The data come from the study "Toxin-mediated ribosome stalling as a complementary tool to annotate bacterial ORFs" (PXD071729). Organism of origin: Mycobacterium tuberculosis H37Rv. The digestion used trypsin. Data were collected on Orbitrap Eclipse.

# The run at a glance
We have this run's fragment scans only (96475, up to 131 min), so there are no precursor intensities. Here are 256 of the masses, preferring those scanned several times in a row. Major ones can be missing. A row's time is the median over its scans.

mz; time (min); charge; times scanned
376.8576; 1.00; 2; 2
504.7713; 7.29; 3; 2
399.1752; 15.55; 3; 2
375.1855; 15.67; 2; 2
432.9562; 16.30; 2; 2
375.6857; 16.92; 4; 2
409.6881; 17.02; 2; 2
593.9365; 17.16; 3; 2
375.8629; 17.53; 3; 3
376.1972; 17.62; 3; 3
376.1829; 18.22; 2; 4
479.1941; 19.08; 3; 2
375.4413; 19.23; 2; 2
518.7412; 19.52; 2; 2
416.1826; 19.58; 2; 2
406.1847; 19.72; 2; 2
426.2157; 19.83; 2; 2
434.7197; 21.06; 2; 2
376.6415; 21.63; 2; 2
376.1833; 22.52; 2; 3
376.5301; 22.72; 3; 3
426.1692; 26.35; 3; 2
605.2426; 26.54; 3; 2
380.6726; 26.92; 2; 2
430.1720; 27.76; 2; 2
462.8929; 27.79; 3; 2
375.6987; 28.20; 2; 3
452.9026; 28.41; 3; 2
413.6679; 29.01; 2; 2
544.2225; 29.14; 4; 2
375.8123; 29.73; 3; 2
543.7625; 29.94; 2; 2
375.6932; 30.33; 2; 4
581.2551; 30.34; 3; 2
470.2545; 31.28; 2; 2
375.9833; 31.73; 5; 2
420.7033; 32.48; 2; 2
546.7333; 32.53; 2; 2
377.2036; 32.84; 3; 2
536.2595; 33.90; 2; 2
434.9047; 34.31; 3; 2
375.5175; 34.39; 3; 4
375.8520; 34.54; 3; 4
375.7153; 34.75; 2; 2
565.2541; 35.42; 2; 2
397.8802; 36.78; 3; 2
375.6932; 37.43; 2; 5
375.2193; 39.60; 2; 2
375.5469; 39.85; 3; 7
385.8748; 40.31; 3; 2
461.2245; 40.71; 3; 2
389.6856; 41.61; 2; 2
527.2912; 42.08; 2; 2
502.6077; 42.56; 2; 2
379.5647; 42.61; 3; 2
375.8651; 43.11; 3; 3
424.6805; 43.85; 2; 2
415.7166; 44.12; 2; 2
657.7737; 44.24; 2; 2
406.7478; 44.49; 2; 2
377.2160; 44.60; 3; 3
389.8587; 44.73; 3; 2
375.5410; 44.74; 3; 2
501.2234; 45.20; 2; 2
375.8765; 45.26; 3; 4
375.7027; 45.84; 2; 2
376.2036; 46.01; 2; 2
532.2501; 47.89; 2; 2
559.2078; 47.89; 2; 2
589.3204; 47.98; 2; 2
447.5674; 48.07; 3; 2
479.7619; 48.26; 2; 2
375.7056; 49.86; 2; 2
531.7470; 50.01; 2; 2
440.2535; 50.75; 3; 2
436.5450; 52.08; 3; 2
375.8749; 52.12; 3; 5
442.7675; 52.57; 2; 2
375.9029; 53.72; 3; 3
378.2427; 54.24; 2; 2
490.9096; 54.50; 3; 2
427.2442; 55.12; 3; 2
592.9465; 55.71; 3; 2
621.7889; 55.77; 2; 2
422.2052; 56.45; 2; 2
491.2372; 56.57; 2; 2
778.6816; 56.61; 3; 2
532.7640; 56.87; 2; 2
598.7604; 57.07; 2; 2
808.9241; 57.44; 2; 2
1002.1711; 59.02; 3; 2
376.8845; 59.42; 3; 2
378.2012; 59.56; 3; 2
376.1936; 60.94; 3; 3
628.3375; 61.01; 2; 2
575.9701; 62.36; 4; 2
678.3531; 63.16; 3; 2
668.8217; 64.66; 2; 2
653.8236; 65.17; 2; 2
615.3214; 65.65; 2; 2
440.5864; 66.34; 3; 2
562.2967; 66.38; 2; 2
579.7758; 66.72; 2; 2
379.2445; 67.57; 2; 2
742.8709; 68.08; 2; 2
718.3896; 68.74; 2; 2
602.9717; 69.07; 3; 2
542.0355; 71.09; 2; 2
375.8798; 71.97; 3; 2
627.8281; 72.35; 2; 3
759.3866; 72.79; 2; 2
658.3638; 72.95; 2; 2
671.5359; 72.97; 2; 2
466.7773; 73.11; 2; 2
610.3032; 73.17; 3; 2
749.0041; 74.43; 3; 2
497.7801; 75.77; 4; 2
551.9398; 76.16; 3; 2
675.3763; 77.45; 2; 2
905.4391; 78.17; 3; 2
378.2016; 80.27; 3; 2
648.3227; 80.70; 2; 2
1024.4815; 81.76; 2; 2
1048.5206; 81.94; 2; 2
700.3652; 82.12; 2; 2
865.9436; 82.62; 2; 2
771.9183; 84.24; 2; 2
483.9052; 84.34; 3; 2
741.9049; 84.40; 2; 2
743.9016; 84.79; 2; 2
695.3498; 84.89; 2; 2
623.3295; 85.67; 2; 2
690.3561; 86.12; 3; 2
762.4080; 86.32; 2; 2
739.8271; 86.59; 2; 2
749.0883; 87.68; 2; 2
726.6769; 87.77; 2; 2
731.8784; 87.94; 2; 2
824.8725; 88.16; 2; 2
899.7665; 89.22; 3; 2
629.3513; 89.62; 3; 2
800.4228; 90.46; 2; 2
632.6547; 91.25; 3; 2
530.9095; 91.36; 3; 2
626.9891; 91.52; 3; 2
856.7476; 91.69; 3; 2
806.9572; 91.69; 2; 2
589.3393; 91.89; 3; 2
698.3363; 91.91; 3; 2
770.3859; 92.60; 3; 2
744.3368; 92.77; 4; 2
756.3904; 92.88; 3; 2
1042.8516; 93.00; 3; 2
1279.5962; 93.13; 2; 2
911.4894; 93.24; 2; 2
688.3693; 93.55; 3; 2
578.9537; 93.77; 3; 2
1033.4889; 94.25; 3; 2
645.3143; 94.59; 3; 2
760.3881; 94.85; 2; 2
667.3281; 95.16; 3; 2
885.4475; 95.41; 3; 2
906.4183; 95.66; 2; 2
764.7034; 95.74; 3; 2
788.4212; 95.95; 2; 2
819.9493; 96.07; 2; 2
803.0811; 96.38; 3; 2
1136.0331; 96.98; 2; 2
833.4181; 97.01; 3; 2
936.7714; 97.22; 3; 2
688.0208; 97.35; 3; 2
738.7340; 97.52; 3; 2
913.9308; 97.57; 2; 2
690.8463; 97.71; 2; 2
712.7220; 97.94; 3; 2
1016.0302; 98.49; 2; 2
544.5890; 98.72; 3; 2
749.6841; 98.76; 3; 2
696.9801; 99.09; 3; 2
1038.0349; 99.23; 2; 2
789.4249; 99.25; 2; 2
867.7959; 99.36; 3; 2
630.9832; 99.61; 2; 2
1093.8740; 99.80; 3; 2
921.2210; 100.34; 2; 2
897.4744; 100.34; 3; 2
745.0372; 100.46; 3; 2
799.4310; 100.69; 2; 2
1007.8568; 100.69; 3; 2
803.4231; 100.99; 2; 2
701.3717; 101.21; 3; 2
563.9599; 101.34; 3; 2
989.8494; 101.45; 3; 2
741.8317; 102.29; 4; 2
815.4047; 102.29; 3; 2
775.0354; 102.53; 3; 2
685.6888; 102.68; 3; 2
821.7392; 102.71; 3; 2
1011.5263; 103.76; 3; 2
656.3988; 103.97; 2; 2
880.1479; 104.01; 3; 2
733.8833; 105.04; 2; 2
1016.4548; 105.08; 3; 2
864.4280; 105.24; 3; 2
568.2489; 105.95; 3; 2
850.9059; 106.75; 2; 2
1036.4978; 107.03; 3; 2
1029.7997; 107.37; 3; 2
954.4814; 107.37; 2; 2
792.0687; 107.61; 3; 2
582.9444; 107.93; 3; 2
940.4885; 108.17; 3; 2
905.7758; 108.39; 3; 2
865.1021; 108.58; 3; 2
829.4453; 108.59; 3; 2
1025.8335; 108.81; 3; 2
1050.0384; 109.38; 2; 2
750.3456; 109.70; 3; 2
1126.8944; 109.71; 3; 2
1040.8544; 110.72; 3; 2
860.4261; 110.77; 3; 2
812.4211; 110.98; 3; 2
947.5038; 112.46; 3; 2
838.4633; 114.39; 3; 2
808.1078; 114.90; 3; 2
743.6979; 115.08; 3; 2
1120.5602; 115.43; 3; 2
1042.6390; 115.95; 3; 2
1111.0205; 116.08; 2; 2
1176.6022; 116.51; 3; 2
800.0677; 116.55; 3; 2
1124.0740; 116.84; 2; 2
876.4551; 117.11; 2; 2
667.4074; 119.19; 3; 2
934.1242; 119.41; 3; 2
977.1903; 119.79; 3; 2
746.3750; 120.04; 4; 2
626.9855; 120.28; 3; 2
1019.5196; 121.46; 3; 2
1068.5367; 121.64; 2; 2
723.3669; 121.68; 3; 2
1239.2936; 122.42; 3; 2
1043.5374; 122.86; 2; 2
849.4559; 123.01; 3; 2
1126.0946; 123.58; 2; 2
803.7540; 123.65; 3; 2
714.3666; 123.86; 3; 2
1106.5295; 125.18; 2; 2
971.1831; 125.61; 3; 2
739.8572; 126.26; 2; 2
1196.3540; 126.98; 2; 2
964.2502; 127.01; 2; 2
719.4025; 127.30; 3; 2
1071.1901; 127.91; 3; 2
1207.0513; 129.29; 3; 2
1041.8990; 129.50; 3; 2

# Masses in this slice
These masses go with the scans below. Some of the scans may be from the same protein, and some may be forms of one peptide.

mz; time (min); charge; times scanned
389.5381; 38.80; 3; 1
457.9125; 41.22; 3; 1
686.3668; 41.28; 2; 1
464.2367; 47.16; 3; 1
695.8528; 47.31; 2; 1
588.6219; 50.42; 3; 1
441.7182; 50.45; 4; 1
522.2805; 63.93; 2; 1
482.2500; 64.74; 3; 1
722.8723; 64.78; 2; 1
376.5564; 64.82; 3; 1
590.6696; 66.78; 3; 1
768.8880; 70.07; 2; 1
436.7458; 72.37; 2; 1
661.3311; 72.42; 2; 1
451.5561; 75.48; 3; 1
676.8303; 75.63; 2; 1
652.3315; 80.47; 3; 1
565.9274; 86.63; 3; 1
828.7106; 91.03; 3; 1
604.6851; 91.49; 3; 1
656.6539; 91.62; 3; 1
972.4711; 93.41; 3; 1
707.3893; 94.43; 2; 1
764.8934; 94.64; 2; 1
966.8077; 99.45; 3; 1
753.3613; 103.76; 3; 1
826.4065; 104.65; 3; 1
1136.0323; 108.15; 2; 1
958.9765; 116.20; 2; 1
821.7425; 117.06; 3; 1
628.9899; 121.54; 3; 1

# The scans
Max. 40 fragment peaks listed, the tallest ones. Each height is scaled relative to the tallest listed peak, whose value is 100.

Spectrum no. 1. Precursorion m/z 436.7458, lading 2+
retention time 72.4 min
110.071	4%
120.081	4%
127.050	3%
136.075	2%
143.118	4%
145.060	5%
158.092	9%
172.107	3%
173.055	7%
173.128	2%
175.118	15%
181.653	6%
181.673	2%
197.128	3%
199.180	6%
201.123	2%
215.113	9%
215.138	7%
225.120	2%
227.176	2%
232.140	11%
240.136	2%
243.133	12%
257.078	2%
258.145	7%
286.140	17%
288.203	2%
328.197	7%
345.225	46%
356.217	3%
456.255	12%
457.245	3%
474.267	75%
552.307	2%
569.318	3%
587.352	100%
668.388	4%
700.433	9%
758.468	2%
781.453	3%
Peptide: DGLLEIGR [confident, 99%]
Source protein: DNA polymerase III subunit alpha (dnaE1, P9WNT7)
Annotation:
- y1, 175.118
- y2, 232.140
- y3, 345.225
- y4, 474.267
- y5, 587.352
- y6, 700.433
- b2, 173.055
- b3, 286.140
- y1-NH3, 158.092
- y2-NH3, 215.113
- y3-NH3, 328.197
- y4-H2O, 456.255
- y4-NH3, 457.245
- a2, 145.060
- a3, 258.145
- internal LL-CO, 199.180
- internal LE-CO, 215.138
- internal LL, 227.176
- internal LE, 243.133
- internal LLE, 356.217

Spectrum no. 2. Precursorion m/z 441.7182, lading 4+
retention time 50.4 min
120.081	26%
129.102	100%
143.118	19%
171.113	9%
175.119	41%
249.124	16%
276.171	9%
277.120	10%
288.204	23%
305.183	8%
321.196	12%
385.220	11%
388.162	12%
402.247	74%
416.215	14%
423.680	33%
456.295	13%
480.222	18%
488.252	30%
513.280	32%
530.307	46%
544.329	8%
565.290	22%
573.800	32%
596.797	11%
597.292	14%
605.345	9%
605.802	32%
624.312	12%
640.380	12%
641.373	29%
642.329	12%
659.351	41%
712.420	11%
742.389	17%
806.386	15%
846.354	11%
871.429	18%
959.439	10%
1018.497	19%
Peptide: DAAHNHEALLC[+57.0215]VQTGK [fairly confident, 90%]
Source protein: DNA polymerase III subunit alpha (dnaE1, P9WNT7)
Annotation:
- y3, 305.183
- b7++, 388.162
- b8, 846.354
- b8++, 423.680
- b9, 959.439
- b9++, 480.222
- y1-H2O, 129.102
- y4-NH3, 416.215
Looks chimeric with: IKFEM[+15.9949]EQNLR (3+), giving y1 175.119, y2 288.204, y3 402.247, y4 530.307, y5 659.351, y6 806.386

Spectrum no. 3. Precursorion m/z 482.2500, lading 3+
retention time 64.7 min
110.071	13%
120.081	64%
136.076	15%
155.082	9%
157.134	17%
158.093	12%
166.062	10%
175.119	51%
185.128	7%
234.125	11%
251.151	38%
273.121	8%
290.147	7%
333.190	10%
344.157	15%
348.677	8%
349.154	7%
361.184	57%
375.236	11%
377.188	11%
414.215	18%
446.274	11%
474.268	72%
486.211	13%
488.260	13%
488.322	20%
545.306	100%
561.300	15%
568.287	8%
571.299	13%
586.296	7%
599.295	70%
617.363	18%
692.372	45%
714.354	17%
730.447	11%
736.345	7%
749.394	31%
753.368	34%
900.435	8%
Peptide: IHYGQPGFAIADR [confident, 99%]
Source protein: DNA polymerase III subunit alpha (dnaE1, P9WNT7)
Annotation:
- y1, 175.119
- y2, 290.147
- y3, 361.184
- y4, 474.268
- y5, 545.306
- y6, 692.372
- y7, 749.394
- b2, 251.151
- b3, 414.215
- b5, 599.295
- b6++, 348.677
- b7, 753.368
- b7++, 377.188
- b8, 900.435
- y1-NH3, 158.093
- y2-NH3, 273.121
- y3-NH3, 344.157
- b7-NH3, 736.345
- a5, 571.299
- internal PG, 155.082
- internal AI-CO, 157.134
- internal AI, 185.128
- internal YGQ, 349.154
- internal HYGQ, 486.211
- Imm-H, 110.071
- Imm-F, 120.081
- Imm-Y, 136.076
Looks chimeric with: VRDGGTQLELSIR (3+), giving y3 375.236, y4 488.322, b6 586.296, y5 617.363, b7 714.354, y6 730.447

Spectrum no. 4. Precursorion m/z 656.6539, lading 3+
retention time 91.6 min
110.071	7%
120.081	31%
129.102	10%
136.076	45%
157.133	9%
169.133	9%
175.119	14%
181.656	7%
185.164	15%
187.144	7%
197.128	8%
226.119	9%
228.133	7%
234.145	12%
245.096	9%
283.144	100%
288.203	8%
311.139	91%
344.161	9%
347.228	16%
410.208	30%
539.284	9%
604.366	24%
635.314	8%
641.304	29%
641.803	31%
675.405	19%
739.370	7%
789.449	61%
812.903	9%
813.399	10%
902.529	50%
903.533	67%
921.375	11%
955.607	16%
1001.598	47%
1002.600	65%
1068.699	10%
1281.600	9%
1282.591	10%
Peptide: M[+15.9949]PVFPVPDGHDQASWLR [fairly confident, 90%]
Source protein: DNA polymerase III subunit alpha (dnaE1, P9WNT7)
Annotation:
- y1, 175.119
- y2, 288.203
- y11, 1281.600
- y11++, 641.304
- y13++, 739.370
- y14++, 812.903
- b2, 245.096
- b3, 344.161
- Imm-H, 110.071
- Imm-F, 120.081
- y11++ 13C, 641.803
- y14++ 13C, 813.399

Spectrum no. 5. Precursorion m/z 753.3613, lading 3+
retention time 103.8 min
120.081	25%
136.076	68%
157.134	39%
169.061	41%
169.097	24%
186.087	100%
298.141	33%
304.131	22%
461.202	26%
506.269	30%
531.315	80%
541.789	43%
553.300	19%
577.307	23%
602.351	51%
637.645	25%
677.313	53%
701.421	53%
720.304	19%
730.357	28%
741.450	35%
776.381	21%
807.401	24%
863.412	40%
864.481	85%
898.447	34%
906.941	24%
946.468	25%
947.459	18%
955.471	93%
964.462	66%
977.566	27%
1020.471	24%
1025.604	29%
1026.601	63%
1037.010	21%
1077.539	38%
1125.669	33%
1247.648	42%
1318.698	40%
Peptide: ANYPAEYMAGLLTSVGDDKDK [confident, 99%]
Source protein: DNA polymerase III subunit alpha (dnaE1, P9WNT7)
Annotation:
- y6, 677.313
- y7, 776.381
- y8, 863.412
- y9, 964.462
- y10, 1077.539
- y12, 1247.648
- y13, 1318.698
- y17++, 906.941
- y18++, 955.471
- y19++, 1037.010
- b2, 186.087
- y18-H2O++, 946.468
- b2-NH3, 169.061
- internal PA, 169.097
- internal PAE, 298.141
- internal YPAE, 461.202
- Imm-Y, 136.076
Looks chimeric with: IAC[+57.0215]GQSIPAIAAELYVAPSTVK (3+), giving y5 531.315, y6 602.351, y7 701.421, b7 730.357, y8 864.481, b9 898.447, y9 977.566

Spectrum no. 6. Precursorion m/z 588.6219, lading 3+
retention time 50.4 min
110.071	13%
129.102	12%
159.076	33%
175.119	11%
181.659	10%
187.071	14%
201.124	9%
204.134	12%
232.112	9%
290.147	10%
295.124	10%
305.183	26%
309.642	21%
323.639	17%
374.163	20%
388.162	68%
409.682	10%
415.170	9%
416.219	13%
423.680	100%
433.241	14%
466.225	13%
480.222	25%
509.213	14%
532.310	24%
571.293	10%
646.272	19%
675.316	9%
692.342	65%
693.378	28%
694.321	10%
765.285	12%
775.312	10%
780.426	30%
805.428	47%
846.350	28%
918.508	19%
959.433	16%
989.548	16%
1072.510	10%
The same neutral mass as scan 2, in a different charge state and at about the same time. Shared peaks include scan 2's b7++, b8, b8++, b9, b9++ and y3.
Peptide: DAAHNHEALLC[+57.0215]VQTGK [confident, 99%]
Source protein: DNA polymerase III subunit alpha (dnaE1, P9WNT7)
Annotation:
- y2, 204.134
- y3, 305.183
- y4, 433.241
- y5, 532.310
- y6, 692.342
- y7, 805.428
- y8, 918.508
- y9, 989.548
- b2, 187.071
- b5, 509.213
- b6, 646.272
- b6++, 323.639
- b7, 775.312
- b7++, 388.162
- b8, 846.350
- b8++, 423.680
- b9, 959.433
- b9++, 480.222
- b10, 1072.510
- y1-H2O, 129.102
- y4-NH3, 416.219
- y6-NH3, 675.316
- b8-NH3++, 415.170
- a2, 159.076
- Imm-H, 110.071

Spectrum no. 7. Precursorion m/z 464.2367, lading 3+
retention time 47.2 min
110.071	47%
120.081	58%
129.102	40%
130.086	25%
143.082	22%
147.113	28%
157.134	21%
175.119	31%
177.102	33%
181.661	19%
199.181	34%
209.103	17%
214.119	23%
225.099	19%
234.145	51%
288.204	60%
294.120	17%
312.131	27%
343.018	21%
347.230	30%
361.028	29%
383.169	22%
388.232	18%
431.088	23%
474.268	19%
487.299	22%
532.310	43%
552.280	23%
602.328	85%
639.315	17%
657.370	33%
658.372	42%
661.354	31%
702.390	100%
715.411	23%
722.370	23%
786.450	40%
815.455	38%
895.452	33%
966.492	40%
Peptide: LSSHASFEGQLSK [confident, 99%]
Source protein: DNA polymerase III subunit alpha (dnaE1, P9WNT7)
Annotation:
- y1, 147.113
- y2, 234.145
- y3, 347.230
- y5, 532.310
- y6, 661.354
- y8, 895.452
- y9, 966.492
- y10++, 552.280
- y12++, 639.315
- y1-H2O, 129.102
- y1-NH3, 130.086
- internal SSH-H2O, 294.120
- internal SSH, 312.131
- internal SSHA, 383.169
- Imm-H, 110.071
- Imm-F, 120.081
Looks chimeric with: AAAIQADLR (2+), giving b2 143.082, y1 175.119, b3 214.119, y2 288.204, y4 474.268, y5 602.328, y6 715.411, y7 786.450

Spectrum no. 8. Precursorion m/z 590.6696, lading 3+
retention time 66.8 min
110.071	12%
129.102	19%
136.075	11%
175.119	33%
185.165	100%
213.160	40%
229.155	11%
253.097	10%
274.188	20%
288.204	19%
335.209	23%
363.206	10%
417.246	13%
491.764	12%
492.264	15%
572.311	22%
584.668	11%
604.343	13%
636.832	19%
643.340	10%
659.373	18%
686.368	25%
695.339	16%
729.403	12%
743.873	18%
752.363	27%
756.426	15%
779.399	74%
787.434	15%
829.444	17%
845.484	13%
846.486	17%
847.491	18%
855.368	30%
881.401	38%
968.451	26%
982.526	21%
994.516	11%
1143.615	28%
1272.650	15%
Peptide: QAIKPIHPELEEPLR [fairly confident, 90%]
Source protein: DNA polymerase III subunit alpha (dnaE1, P9WNT7)
Annotation:
- y1, 175.119
- y2, 288.204
- y5, 643.340
- y6, 756.426
- y8, 982.526
- y8++, 491.764
- y12++, 729.403
- precursor-H2O+++, 584.668
- Imm-H, 110.071
Looks chimeric with: LVADVEGGNKQLEELR (3+), giving b2 213.160, y3 417.246, y5 659.373, y6 787.434, y10 1143.615, y11 1272.650

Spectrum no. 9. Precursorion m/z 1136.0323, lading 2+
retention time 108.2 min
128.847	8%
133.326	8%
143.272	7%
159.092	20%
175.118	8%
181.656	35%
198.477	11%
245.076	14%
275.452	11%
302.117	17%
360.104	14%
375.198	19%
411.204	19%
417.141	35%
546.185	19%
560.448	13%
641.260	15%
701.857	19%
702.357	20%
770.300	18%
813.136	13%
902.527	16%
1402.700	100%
Peptide: [-17.0265]-QIWDDEVPGAC[+57.0215]DSTLLIAER [fairly confident, 90%]
Source protein: DNA polymerase III subunit alpha (dnaE1, P9WNT7)
Annotation:
- y1, 175.118
- y3, 375.198
- y8, 902.527
- y13, 1402.700
- y13++, 701.857
- b3, 411.204
- b5, 641.260
- b6, 770.300
- internal DE, 245.076
- internal DDE, 360.104
- internal WDD, 417.141
- internal WDDE, 546.185
- Imm-W, 159.092
- y13++ 13C, 702.357

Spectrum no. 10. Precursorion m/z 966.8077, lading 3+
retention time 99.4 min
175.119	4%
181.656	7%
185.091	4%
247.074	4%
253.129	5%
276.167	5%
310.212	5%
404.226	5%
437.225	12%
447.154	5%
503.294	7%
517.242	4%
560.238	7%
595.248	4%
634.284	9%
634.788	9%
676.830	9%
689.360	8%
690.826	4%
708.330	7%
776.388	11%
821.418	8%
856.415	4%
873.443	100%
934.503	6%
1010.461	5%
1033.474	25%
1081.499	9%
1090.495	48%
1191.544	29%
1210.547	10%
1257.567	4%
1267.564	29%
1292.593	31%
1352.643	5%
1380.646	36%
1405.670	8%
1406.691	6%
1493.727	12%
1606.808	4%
Peptide: MDAELIAEHAEGIIITTGC[+57.0215]PSGEVQTR [confident, 99%]
Source protein: DNA polymerase III subunit alpha (dnaE1, P9WNT7)
Annotation:
- y1, 175.119
- y2, 276.167
- y3, 404.226
- y4, 503.294
- y6, 689.360
- y7, 776.388
- y8, 873.443
- y8++, 437.225
- y9, 1033.474
- y9++, 517.242
- y10, 1090.495
- y11, 1191.544
- y12, 1292.593
- y13, 1405.670
- b2, 247.074
- b4, 447.154
- b5, 560.238
- b9, 1010.461
- b10, 1081.499
- b11, 1210.547
- b12, 1267.564
- b12++, 634.284
- b13, 1380.646
- b13++, 690.826
- b14, 1493.727
- b15, 1606.808
- y8-NH3, 856.415
- a13, 1352.643
- internal PS, 185.091
- b12++ 13C, 634.788

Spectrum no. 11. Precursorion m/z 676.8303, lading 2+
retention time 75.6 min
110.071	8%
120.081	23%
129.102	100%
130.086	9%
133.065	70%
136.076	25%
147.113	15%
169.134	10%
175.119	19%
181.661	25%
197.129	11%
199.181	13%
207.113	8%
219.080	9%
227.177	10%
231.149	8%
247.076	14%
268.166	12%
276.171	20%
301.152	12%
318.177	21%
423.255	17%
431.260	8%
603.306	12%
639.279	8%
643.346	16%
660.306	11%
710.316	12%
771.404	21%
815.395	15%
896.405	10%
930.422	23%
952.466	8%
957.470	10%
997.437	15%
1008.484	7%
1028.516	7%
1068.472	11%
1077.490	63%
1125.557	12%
Peptide: FKFDGDGYYLK [confident, 99%]
Source protein: DNA polymerase III subunit alpha (dnaE1, P9WNT7)
Annotation:
- y1, 147.113
- y5, 643.346
- y7, 815.395
- y8, 930.422
- y9, 1077.490
- b2, 276.171
- b6, 710.316
- y1-H2O, 129.102
- y1-NH3, 130.086
- Imm-F, 120.081
- Imm-Y, 136.076

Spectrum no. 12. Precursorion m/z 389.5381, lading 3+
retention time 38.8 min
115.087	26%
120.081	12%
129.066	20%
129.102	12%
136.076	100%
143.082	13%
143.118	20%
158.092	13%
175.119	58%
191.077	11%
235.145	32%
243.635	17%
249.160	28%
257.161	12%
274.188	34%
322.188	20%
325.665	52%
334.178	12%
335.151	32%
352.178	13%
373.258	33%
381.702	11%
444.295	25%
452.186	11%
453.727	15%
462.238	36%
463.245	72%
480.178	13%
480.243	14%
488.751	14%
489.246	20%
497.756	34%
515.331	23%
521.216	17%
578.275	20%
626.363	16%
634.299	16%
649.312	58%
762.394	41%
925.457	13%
Peptide: AAVYLADC[+57.0215]RK [confident, 99%]
Source protein: DNA polymerase III subunit alpha (dnaE1, P9WNT7)
Annotation:
- y3, 463.245
- y4, 578.275
- y5, 649.312
- y6, 762.394
- y6++, 381.702
- y7, 925.457
- b2, 143.082
- y1-H2O, 129.102
- a2, 115.087
- internal AVY, 334.178
- Imm-Y, 136.076

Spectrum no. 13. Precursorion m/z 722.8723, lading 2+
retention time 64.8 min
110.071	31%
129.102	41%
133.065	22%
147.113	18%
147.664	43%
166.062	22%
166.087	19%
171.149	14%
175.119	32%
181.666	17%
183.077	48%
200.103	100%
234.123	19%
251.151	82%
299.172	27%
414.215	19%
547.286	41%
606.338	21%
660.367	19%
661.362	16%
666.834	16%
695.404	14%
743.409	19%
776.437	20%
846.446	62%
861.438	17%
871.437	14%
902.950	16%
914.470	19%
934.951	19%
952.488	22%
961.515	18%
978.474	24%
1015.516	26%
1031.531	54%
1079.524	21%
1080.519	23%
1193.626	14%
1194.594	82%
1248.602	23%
The same neutral mass as scan 3, in a different charge state and at about the same time. Shared peaks include scan 3's b2, b3 and y1.
Peptide: IHYGQPGFAIADR [fairly confident, 90%]
Source protein: DNA polymerase III subunit alpha (dnaE1, P9WNT7)
Annotation:
- y1, 175.119
- y8, 846.446
- y10, 1031.531
- y11, 1194.594
- b2, 251.151
- b3, 414.215
- Imm-H, 110.071

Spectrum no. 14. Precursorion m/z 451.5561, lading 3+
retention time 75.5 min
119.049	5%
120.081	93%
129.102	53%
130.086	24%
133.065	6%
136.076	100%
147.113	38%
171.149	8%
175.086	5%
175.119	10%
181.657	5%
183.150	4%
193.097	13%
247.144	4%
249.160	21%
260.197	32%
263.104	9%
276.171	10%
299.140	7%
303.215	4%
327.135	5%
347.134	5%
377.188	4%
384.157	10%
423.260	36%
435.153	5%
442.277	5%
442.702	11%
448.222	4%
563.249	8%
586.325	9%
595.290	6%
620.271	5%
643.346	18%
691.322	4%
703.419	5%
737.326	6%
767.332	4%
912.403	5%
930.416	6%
The same neutral mass as scan 11, in a different charge state and at about the same time. Shared peaks include that scan's b2, y1 and y5.
Peptide: FKFDGDGYYLK [confident, 99%]
Source protein: DNA polymerase III subunit alpha (dnaE1, P9WNT7)
Annotation:
- y1, 147.113
- y2, 260.197
- y3, 423.260
- y4, 586.325
- y5, 643.346
- b2, 276.171
- b5, 595.290
- b7, 767.332
- y1-H2O, 129.102
- y1-NH3, 130.086
- internal FD, 263.104
- internal YY-CO, 299.140
- internal YY, 327.135
- internal GYY, 384.157
- internal FDGD, 435.153
- internal KFDG, 448.222
- Imm-F, 120.081
- Imm-Y, 136.076

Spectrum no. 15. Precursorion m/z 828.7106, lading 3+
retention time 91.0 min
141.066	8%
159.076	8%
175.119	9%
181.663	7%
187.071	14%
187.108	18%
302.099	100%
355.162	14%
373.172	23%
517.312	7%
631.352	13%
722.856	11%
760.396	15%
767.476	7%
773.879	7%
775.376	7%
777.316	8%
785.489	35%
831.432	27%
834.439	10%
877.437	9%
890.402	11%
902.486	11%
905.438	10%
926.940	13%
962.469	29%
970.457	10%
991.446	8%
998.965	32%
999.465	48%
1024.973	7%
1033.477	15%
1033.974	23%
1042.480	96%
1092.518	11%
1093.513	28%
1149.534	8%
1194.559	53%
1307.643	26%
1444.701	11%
Peptide: ADDVSGSGSYTHLTMMAENATGLR [confident, 99%]
Source protein: DNA polymerase III subunit alpha (dnaE1, P9WNT7)
Annotation:
- y1, 175.119
- y5, 517.312
- y6, 631.352
- y7, 760.396
- y8, 831.432
- y9, 962.469
- y10, 1093.513
- y11, 1194.559
- y12, 1307.643
- y13, 1444.701
- y13++, 722.856
- y17++, 926.940
- y18++, 970.457
- y19++, 998.965
- y20++, 1042.480
- y22++, 1149.534
- b2, 187.071
- b3, 302.099
- y20-H2O++, 1033.477
- y20-NH3++, 1033.974
- a2, 159.076
- internal VS, 187.108
- y19++ 13C, 999.465

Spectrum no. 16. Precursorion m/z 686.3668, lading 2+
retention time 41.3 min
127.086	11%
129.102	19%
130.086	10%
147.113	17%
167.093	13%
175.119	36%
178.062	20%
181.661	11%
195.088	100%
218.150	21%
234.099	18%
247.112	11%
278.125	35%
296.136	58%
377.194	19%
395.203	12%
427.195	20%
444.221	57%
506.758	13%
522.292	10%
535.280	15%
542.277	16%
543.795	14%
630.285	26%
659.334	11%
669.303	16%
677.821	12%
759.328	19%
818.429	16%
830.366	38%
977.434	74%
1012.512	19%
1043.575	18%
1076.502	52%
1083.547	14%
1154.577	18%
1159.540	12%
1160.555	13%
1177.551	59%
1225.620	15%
Peptide: LGQDREALEAAAK [fairly confident, 90%]
Source protein: DNA polymerase III subunit alpha (dnaE1, P9WNT7)
Annotation:
- y1, 147.113
- y2, 218.150
- b9, 1012.512
- b9++, 506.758
- b10, 1083.547
- b10++, 542.277
- b11, 1154.577
- b12, 1225.620
- y1-H2O, 129.102
- y1-NH3, 130.086
Looks chimeric with: GHTVFAEGEPGDR (2+), giving y1 175.119, b2 195.088, b3 296.136, b4 395.203, y4 444.221, y6 630.285, y7 759.328, y8 830.366, y9 977.434, y10 1076.502, y11 1177.551

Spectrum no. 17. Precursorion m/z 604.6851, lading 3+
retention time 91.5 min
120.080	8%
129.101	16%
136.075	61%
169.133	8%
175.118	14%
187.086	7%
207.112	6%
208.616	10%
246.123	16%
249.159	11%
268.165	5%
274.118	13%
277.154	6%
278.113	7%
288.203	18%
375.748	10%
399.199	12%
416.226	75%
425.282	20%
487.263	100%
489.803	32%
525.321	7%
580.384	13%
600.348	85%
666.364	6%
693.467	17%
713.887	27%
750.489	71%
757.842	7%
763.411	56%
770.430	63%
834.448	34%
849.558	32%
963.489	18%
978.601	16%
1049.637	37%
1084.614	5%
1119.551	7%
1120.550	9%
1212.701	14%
Peptide: AGIKPIIGVEAYIAPGSR [confident, 99%]
Source protein: DNA polymerase III subunit alpha (dnaE1, P9WNT7)
Annotation:
- y1, 175.118
- y4, 416.226
- y4++, 208.616
- y5, 487.263
- y6, 600.348
- y7, 763.411
- y8, 834.448
- y9, 963.489
- b6, 580.384
- b7, 693.467
- b8, 750.489
- b8++, 375.748
- b9, 849.558
- b9++, 425.282
- b10, 978.601
- b10++, 489.803
- b11, 1049.637
- b11++, 525.321
- b12, 1212.701
- y4-NH3, 399.199
- internal YI-CO, 249.159
- internal YI, 277.154
- Imm-Y, 136.075

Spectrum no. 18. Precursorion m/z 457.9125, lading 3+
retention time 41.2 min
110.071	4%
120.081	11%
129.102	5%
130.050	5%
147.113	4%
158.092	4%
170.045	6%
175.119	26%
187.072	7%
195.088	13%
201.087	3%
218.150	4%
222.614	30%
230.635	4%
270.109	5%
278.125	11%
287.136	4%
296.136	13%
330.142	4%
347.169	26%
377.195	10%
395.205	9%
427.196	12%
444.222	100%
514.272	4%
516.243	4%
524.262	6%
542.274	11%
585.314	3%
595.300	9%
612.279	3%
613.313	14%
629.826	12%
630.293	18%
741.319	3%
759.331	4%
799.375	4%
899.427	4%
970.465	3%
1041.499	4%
The same neutral mass as scan 16, at another charge and at about the same time. Recurring here: that scan's b10++, y1 and y2.
Peptide: LGQDREALEAAAK [fairly confident, 90%]
Source protein: DNA polymerase III subunit alpha (dnaE1, P9WNT7)
Annotation:
- y1, 147.113
- y2, 218.150
- y12++, 629.826
- b10++, 542.274
- b12++, 613.313
- y1-H2O, 129.102
Looks chimeric with: GHTVFAEGEPGDR (3+), giving y1 175.119, b2 195.088, b3 296.136, y3 347.169, b4 395.205, y4 444.222, y7 759.331, b8 799.375

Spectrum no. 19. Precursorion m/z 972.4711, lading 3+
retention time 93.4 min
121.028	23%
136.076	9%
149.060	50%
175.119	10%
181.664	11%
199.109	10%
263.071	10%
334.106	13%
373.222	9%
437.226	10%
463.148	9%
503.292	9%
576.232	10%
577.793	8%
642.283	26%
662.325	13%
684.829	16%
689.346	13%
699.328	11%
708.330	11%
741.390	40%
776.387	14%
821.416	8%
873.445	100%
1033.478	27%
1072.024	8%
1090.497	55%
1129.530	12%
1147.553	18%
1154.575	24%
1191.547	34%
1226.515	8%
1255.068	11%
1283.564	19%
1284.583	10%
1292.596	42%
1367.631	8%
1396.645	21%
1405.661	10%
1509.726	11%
Peptide: M[+15.9949]DAELIAEHAEGIIITTGC[+57.0215]PSGEVQTR at M+1 [confident, 99%]
Source protein: DNA polymerase III subunit alpha (dnaE1, P9WNT7)
Annotation:
- y1, 175.119
- y4, 503.292
- y6, 689.346
- y7, 776.387
- y8, 873.445
- y8++, 437.226
- y9, 1033.478
- y10, 1090.497
- y11, 1191.547
- y12, 1292.596
- y13, 1405.661
- b2, 263.071
- b3, 334.106
- b4, 463.148
- b5, 576.232
- b11, 1226.515
- b12, 1283.564
- b12++, 642.283
- b13, 1396.645
- b14, 1509.726

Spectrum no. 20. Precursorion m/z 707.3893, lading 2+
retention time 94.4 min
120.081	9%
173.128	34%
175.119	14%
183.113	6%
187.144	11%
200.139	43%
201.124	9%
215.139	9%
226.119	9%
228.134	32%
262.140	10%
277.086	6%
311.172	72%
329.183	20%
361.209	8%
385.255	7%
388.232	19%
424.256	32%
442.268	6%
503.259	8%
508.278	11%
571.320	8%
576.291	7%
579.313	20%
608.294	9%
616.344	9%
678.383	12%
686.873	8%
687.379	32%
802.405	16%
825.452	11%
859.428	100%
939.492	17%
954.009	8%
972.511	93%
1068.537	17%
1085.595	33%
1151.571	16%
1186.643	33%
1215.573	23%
Peptide: NLTIIGDAIDNVR [confident, 99%]
Source protein: DNA polymerase III subunit alpha (dnaE1, P9WNT7)
Annotation:
- y1, 175.119
- y3, 388.232
- y4, 503.259
- y5, 616.344
- y6, 687.379
- y7, 802.405
- y8, 859.428
- y9, 972.511
- y10, 1085.595
- y11, 1186.643
- b2, 228.134
- b3, 329.183
- b4, 442.268
- b3-H2O, 311.172
- b4-H2O, 424.256
- a2, 200.139
- internal LT-CO, 187.144
- internal LT, 215.139
Looks chimeric with: TVM[+15.9949]ENFVAFVDK (2+), giving b2 201.124, y2 262.140, y3 361.209, y4 508.278, y5 579.313, y6 678.383, y7 825.452, y8 939.492, y9 1068.537, y10 1215.573

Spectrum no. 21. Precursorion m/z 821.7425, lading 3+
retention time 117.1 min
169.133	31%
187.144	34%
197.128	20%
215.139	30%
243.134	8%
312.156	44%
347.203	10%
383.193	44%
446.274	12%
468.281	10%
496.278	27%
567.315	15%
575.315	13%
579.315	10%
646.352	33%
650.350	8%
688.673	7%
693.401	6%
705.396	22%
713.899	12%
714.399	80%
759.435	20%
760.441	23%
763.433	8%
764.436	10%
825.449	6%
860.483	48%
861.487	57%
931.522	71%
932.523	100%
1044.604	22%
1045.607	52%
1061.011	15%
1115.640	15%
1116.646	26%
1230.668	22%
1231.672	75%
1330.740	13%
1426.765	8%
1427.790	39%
Peptide: EIVGPDNYFLELMDHGLTIER at M+2 [doubtful, 30%]
Source protein: DNA polymerase III subunit alpha (dnaE1, P9WNT7), if the peptide is right
Annotation:
- y7, 825.449
- b2, 243.134
- b5, 496.278
- a2, 215.139
- a5, 468.281

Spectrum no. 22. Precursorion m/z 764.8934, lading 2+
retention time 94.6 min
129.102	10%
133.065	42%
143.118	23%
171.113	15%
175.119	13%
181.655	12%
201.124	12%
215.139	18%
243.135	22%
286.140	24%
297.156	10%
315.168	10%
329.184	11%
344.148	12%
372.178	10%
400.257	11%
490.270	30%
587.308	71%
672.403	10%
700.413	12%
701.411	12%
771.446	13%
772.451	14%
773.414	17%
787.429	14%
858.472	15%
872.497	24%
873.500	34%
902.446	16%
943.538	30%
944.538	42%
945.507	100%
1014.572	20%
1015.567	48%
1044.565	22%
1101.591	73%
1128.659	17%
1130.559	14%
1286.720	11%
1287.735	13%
Peptide: GIDLDLESVPLDDK [fairly confident, 90%]
Source protein: DNA polymerase III subunit alpha (dnaE1, P9WNT7)
Annotation:
- y5, 587.308
- y7, 773.414
- y8, 902.446
- y10, 1130.559
- b2, 171.113
- b3, 286.140
- y1-H2O, 129.102
- a2, 143.118
Looks chimeric with: VASGLGVSADDLLGVR (2+), giving y1 175.119, b4 315.168, y6 672.403, y7 787.429, y8 858.472, y9 945.507, y10 1044.565, y11 1101.591

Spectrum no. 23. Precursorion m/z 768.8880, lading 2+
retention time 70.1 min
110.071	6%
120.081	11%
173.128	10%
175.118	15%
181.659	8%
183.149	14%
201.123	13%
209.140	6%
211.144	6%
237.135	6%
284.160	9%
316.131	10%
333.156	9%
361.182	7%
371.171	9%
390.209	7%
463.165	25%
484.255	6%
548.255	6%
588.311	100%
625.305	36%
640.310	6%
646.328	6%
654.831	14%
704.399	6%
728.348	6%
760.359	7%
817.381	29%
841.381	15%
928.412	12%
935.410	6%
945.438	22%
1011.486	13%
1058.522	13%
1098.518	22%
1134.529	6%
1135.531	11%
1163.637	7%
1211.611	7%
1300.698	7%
Peptide: DIPLSGITDPSHER [confident, 99%]
Source protein: DNA polymerase III subunit alpha (dnaE1, P9WNT7)
Annotation:
- y1, 175.118
- y5, 625.305
- y7, 841.381
- y9, 1011.486
- y10, 1098.518
- y11, 1211.611
- y12++, 654.831
- a2, 201.123
- Imm-H, 110.071

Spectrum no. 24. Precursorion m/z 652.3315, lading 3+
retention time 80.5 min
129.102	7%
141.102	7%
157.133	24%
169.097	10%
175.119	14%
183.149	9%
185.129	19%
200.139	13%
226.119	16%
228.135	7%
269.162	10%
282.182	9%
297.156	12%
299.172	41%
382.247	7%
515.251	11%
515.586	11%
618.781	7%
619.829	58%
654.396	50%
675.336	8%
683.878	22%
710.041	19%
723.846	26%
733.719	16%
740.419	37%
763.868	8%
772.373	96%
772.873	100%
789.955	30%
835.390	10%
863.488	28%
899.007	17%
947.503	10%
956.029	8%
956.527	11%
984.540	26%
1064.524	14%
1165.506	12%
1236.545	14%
Peptide: ALNIPPLATNDC[+57.0215]HYVTR [confident, 99%]
Source protein: DNA polymerase III subunit alpha (dnaE1, P9WNT7)
Annotation:
- y1, 175.119
- y6, 835.390
- y9, 1165.506
- y10, 1236.545
- y10++, 618.781
- y12++, 723.846
- y13++, 772.373
- b2, 185.129
- b3, 299.172
- a2, 157.133
- internal PLA, 282.182
- y13++ 13C, 772.873

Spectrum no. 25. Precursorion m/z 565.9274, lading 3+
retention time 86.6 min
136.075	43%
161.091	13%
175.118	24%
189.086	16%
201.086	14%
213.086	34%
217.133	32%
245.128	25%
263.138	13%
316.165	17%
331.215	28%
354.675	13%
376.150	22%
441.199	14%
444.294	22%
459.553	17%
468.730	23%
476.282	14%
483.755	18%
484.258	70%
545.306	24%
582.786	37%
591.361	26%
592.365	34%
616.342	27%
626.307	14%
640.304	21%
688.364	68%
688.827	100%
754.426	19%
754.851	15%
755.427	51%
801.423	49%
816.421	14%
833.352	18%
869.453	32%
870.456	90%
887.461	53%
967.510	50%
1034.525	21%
Peptide: TSMPDIDIDFDDRR [confident, 99%]
Source protein: DNA polymerase III subunit alpha (dnaE1, P9WNT7)
Annotation:
- y1, 175.118
- y2, 331.215
- y5++, 354.675
- y7++, 468.730
- y9++, 582.786
- y10++, 640.304
- y11++, 688.827
- y11+++, 459.553
- b2, 189.086
- a2, 161.091
- internal PDID, 441.199
Looks chimeric with: YPDYFIVGR (2+), giving b3 376.150, y4 444.294, y5 591.361, y6 754.426, y7 869.453

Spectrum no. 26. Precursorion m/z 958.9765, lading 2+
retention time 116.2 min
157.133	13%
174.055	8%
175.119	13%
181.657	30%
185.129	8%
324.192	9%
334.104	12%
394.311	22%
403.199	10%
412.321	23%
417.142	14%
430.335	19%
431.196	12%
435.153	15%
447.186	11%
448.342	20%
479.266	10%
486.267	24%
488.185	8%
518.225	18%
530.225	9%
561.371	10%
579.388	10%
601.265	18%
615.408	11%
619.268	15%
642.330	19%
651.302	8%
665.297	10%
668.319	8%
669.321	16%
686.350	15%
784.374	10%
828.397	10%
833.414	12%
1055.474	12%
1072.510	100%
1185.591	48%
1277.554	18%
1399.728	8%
Peptide: ALW[+31.9898]DTILPFADYAFNK [fairly confident, 90%]
Source protein: DNA polymerase III subunit alpha (dnaE1, P9WNT7)
Annotation:
- y4, 479.266
- y5, 642.330
- y7, 828.397
- y9, 1072.510
- y10, 1185.591
- y12, 1399.728
- b2, 185.129
- b3, 403.199
- b4, 518.225
- b5, 619.268
- y9-NH3, 1055.474
- b5-H2O, 601.265
- a2, 157.133
- internal W[+31.9898]D, 334.104
- internal W[+31.9898]DT-H2O, 417.142
- internal PFAD, 431.196
- internal W[+31.9898]DT, 435.153
- internal LW[+31.9898]D, 447.186
- internal PFADYA, 665.297

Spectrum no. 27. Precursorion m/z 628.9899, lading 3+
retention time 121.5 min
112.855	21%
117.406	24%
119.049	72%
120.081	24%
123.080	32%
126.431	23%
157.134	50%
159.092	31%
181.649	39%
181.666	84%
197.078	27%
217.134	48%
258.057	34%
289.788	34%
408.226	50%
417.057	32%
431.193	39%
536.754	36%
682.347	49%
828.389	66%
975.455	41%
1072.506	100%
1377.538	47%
Peptide: ALWDTILPFADYAFNK [fairly confident, 90%]
Source protein: DNA polymerase III subunit alpha (dnaE1, P9WNT7)
Annotation:
- y3, 408.226
- y7, 828.389
- y8, 975.455
- y9, 1072.506
- y9++, 536.754
- b6-H2O, 682.347
- a2, 157.134
- internal PFAD, 431.193
- Imm-F, 120.081
- Imm-W, 159.092

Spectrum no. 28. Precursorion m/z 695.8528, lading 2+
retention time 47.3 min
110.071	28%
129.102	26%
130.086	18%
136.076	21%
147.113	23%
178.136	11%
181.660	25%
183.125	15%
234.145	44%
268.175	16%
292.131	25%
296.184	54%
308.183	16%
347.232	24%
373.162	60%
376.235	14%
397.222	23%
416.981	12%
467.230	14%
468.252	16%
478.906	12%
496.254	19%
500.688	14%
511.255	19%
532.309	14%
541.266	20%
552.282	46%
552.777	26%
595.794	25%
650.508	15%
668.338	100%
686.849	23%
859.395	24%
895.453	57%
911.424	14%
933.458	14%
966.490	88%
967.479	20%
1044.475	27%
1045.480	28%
The same neutral mass as scan 7, at another charge and at about the same time. The peaks in common include scan 7's y1, y2, y3, y5, y8, y9 and y10++.
Peptide: LSSHASFEGQLSK [confident, 99%]
Source protein: DNA polymerase III subunit alpha (dnaE1, P9WNT7)
Annotation:
- y1, 147.113
- y2, 234.145
- y3, 347.232
- y5, 532.309
- y8, 895.453
- y9, 966.490
- y10++, 552.282
- y11++, 595.794
- b5, 496.254
- b8, 859.395
- b10, 1044.475
- y1-H2O, 129.102
- y1-NH3, 130.086
- precursor-H2O++, 686.849
- Imm-H, 110.071
- b10 13C, 1045.480

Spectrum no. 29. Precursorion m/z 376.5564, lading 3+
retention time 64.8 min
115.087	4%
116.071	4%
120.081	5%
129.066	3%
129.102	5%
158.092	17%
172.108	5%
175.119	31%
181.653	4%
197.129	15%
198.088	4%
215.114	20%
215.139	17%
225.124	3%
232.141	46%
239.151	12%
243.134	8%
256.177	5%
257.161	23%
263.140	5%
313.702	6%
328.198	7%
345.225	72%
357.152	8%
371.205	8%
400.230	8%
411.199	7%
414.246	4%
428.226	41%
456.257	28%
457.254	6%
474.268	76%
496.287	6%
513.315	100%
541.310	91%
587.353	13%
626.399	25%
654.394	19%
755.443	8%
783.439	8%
Against scan 1, the neutral mass is about 255.17 Da heavier. The peaks in common include scan 1's y1, y2, y3, y4 and y5. Moved by the same mass: that scan's b2 to 428.226 (b4 here), b3 to 541.310 (b5 here).
Peptide: VRDGLLEIGR [confident, 99%]
Source protein: DNA polymerase III subunit alpha (dnaE1, P9WNT7)
Annotation:
- y1, 175.119
- y2, 232.141
- y3, 345.225
- y4, 474.268
- y5, 587.353
- b2, 256.177
- b3, 371.205
- b4, 428.226
- b5, 541.310
- b6, 654.394
- b7, 783.439
- y1-NH3, 158.092
- y2-NH3, 215.114
- y3-NH3, 328.198
- y4-H2O, 456.257
- b2-NH3, 239.151
- b2-NH3++, 120.081
- b4-NH3, 411.199
- a4, 400.230
- a5, 513.315
- a6, 626.399
- a7, 755.443
- internal LE-CO, 215.139
- internal LE-H2O, 225.124
- internal LE, 243.134

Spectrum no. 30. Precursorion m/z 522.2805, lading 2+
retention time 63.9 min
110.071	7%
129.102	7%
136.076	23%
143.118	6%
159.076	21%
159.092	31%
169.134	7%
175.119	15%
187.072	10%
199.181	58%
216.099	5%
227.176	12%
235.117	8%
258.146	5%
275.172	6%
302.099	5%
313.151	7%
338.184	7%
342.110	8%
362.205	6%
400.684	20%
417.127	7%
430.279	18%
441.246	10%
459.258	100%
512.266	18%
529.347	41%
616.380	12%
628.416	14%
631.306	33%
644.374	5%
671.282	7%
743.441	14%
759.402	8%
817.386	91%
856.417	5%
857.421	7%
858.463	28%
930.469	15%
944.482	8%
Peptide: ILWGDPSQK [confident, 99%]
Source protein: DNA polymerase III subunit alpha (dnaE1, P9WNT7)
Annotation:
- y2, 275.172
- y3, 362.205
- y4, 459.258
- y6, 631.306
- y7, 817.386
- y8, 930.469
- b2, 227.176
- y1-H2O, 129.102
- y2-NH3, 258.146
- y4-H2O, 441.246
- y7-NH3++, 400.684
- a2, 199.181
- internal SQ, 216.099
- internal PSQ, 313.151
- Imm-W, 159.092
Looks chimeric with: DADDVVAAIR (2+), giving y1 175.119, b2 187.072, b3 302.099, b4 417.127, y4 430.279, y5 529.347, y6 628.416, y7 743.441

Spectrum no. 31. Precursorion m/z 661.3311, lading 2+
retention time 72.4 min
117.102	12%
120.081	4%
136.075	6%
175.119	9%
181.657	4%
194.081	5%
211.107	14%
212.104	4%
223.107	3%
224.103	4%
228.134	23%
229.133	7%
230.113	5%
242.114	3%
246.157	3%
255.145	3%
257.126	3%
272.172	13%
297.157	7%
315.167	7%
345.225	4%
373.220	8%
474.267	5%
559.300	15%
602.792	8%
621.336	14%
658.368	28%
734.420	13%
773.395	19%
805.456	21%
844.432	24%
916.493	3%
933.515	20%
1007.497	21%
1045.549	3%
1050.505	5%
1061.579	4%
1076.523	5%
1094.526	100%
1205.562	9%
Peptide: VQSYADVWTPR [confident, 99%]
Source protein: DNA polymerase III subunit alpha (dnaE1, P9WNT7)
Annotation:
- y1, 175.119
- y2, 272.172
- y3, 373.220
- y4, 559.300
- y5, 658.368
- y6, 773.395
- y7, 844.432
- y8, 1007.497
- y9, 1094.526
- b2, 228.134
- b3, 315.167
- y2-NH3, 255.145
- y9-H2O, 1076.523
- y10-NH3, 1205.562
- y10-H2O++, 602.792
- b2-NH3, 211.107
- b3-H2O, 297.157
- Imm-Y, 136.075
Looks chimeric with: GTTQQALFEVAR (2+), giving y2 246.157, y3 345.225, y4 474.267, y5 621.336, y6 734.420, y7 805.456, y8 933.515, y9 1061.579

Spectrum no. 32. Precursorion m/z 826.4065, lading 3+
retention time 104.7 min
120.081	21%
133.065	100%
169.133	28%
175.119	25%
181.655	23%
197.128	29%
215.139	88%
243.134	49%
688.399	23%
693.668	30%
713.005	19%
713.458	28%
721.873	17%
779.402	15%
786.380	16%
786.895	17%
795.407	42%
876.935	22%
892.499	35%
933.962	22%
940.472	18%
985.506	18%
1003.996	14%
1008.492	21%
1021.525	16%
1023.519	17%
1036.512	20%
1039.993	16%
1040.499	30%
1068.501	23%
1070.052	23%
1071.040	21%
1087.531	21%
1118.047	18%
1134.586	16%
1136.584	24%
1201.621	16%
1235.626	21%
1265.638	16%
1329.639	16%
Peptide: EIVGPDNYFLELM[+15.9949]DHGLTIER [confident, 99%]
Source protein: DNA polymerase III subunit alpha (dnaE1, P9WNT7)
Annotation:
- y1, 175.119
- y6, 688.399
- y8, 940.472
- y9, 1087.531
- y11, 1329.639
- y12++, 721.873
- y13++, 795.407
- y14++, 876.935
- y15++, 933.962
- y17++, 1039.993
- y18++, 1068.501
- y19++, 1118.047
- b2, 243.134
- y9-CH4SO, 1023.519
- y13-NH3++, 786.895
- y18-CH4SO++, 1036.512
- a2, 215.139
- Imm-F, 120.081
- y17++ 13C, 1040.499

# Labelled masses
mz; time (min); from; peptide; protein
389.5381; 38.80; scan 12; AAVYLADC[+57.0215]RK; dnaE1
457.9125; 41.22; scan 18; LGQDREALEAAAK; dnaE1
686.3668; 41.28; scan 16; LGQDREALEAAAK; dnaE1
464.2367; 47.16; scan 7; LSSHASFEGQLSK; dnaE1
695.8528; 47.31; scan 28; LSSHASFEGQLSK; dnaE1
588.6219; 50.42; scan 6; DAAHNHEALLC[+57.0215]VQTGK; dnaE1
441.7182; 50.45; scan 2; DAAHNHEALLC[+57.0215]VQTGK; dnaE1
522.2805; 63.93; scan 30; ILWGDPSQK; dnaE1
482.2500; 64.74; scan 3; IHYGQPGFAIADR; dnaE1
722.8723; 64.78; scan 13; IHYGQPGFAIADR; dnaE1
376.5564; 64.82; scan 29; VRDGLLEIGR; dnaE1
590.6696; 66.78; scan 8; QAIKPIHPELEEPLR; dnaE1
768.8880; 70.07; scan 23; DIPLSGITDPSHER; dnaE1
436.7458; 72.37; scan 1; DGLLEIGR; dnaE1
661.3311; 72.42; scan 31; VQSYADVWTPR; dnaE1
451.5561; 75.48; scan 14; FKFDGDGYYLK; dnaE1
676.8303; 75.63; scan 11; FKFDGDGYYLK; dnaE1
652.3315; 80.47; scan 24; ALNIPPLATNDC[+57.0215]HYVTR; dnaE1
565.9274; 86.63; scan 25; TSMPDIDIDFDDRR; dnaE1
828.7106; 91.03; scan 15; ADDVSGSGSYTHLTMMAENATGLR; dnaE1
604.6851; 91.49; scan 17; AGIKPIIGVEAYIAPGSR; dnaE1
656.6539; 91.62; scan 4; M[+15.9949]PVFPVPDGHDQASWLR; dnaE1
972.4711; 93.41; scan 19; M[+15.9949]DAELIAEHAEGIIITTGC[+57.0215]PSGEVQTR at M+1; dnaE1
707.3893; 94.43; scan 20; NLTIIGDAIDNVR; dnaE1
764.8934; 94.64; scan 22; GIDLDLESVPLDDK; dnaE1
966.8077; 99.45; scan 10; MDAELIAEHAEGIIITTGC[+57.0215]PSGEVQTR; dnaE1
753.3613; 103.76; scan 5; ANYPAEYMAGLLTSVGDDKDK; dnaE1
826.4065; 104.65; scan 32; EIVGPDNYFLELM[+15.9949]DHGLTIER; dnaE1
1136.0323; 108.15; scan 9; [-17.0265]-QIWDDEVPGAC[+57.0215]DSTLLIAER; dnaE1
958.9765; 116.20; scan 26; ALW[+31.9898]DTILPFADYAFNK; dnaE1
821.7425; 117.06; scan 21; EIVGPDNYFLELMDHGLTIER at M+2 (only a guess); dnaE1, if the peptide is right
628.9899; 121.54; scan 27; ALWDTILPFADYAFNK; dnaE1

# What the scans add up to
- Scans 1, 2, 3, 4, 5, 6, 7, 8, 9, 10, 11, 12, 13, 14, 15, 16, 17, 18, 19, 20, 22, 23, 24, 25, 26, 27, 28, 29, 30, 31 and 32: 24 peptides of DNA polymerase III subunit alpha (dnaE1, P9WNT7). These scans cover residues 64-81, 87-119, 124-136, 140-166, 169-181, 184-204, 206-248, 256-266, 273-303, 306-322, 417-430, 468-480, 493-506, 593-605, 609-622, 687-701, 770-785 and 803-833 of its 1184 residues. Scan 21 may belong here too.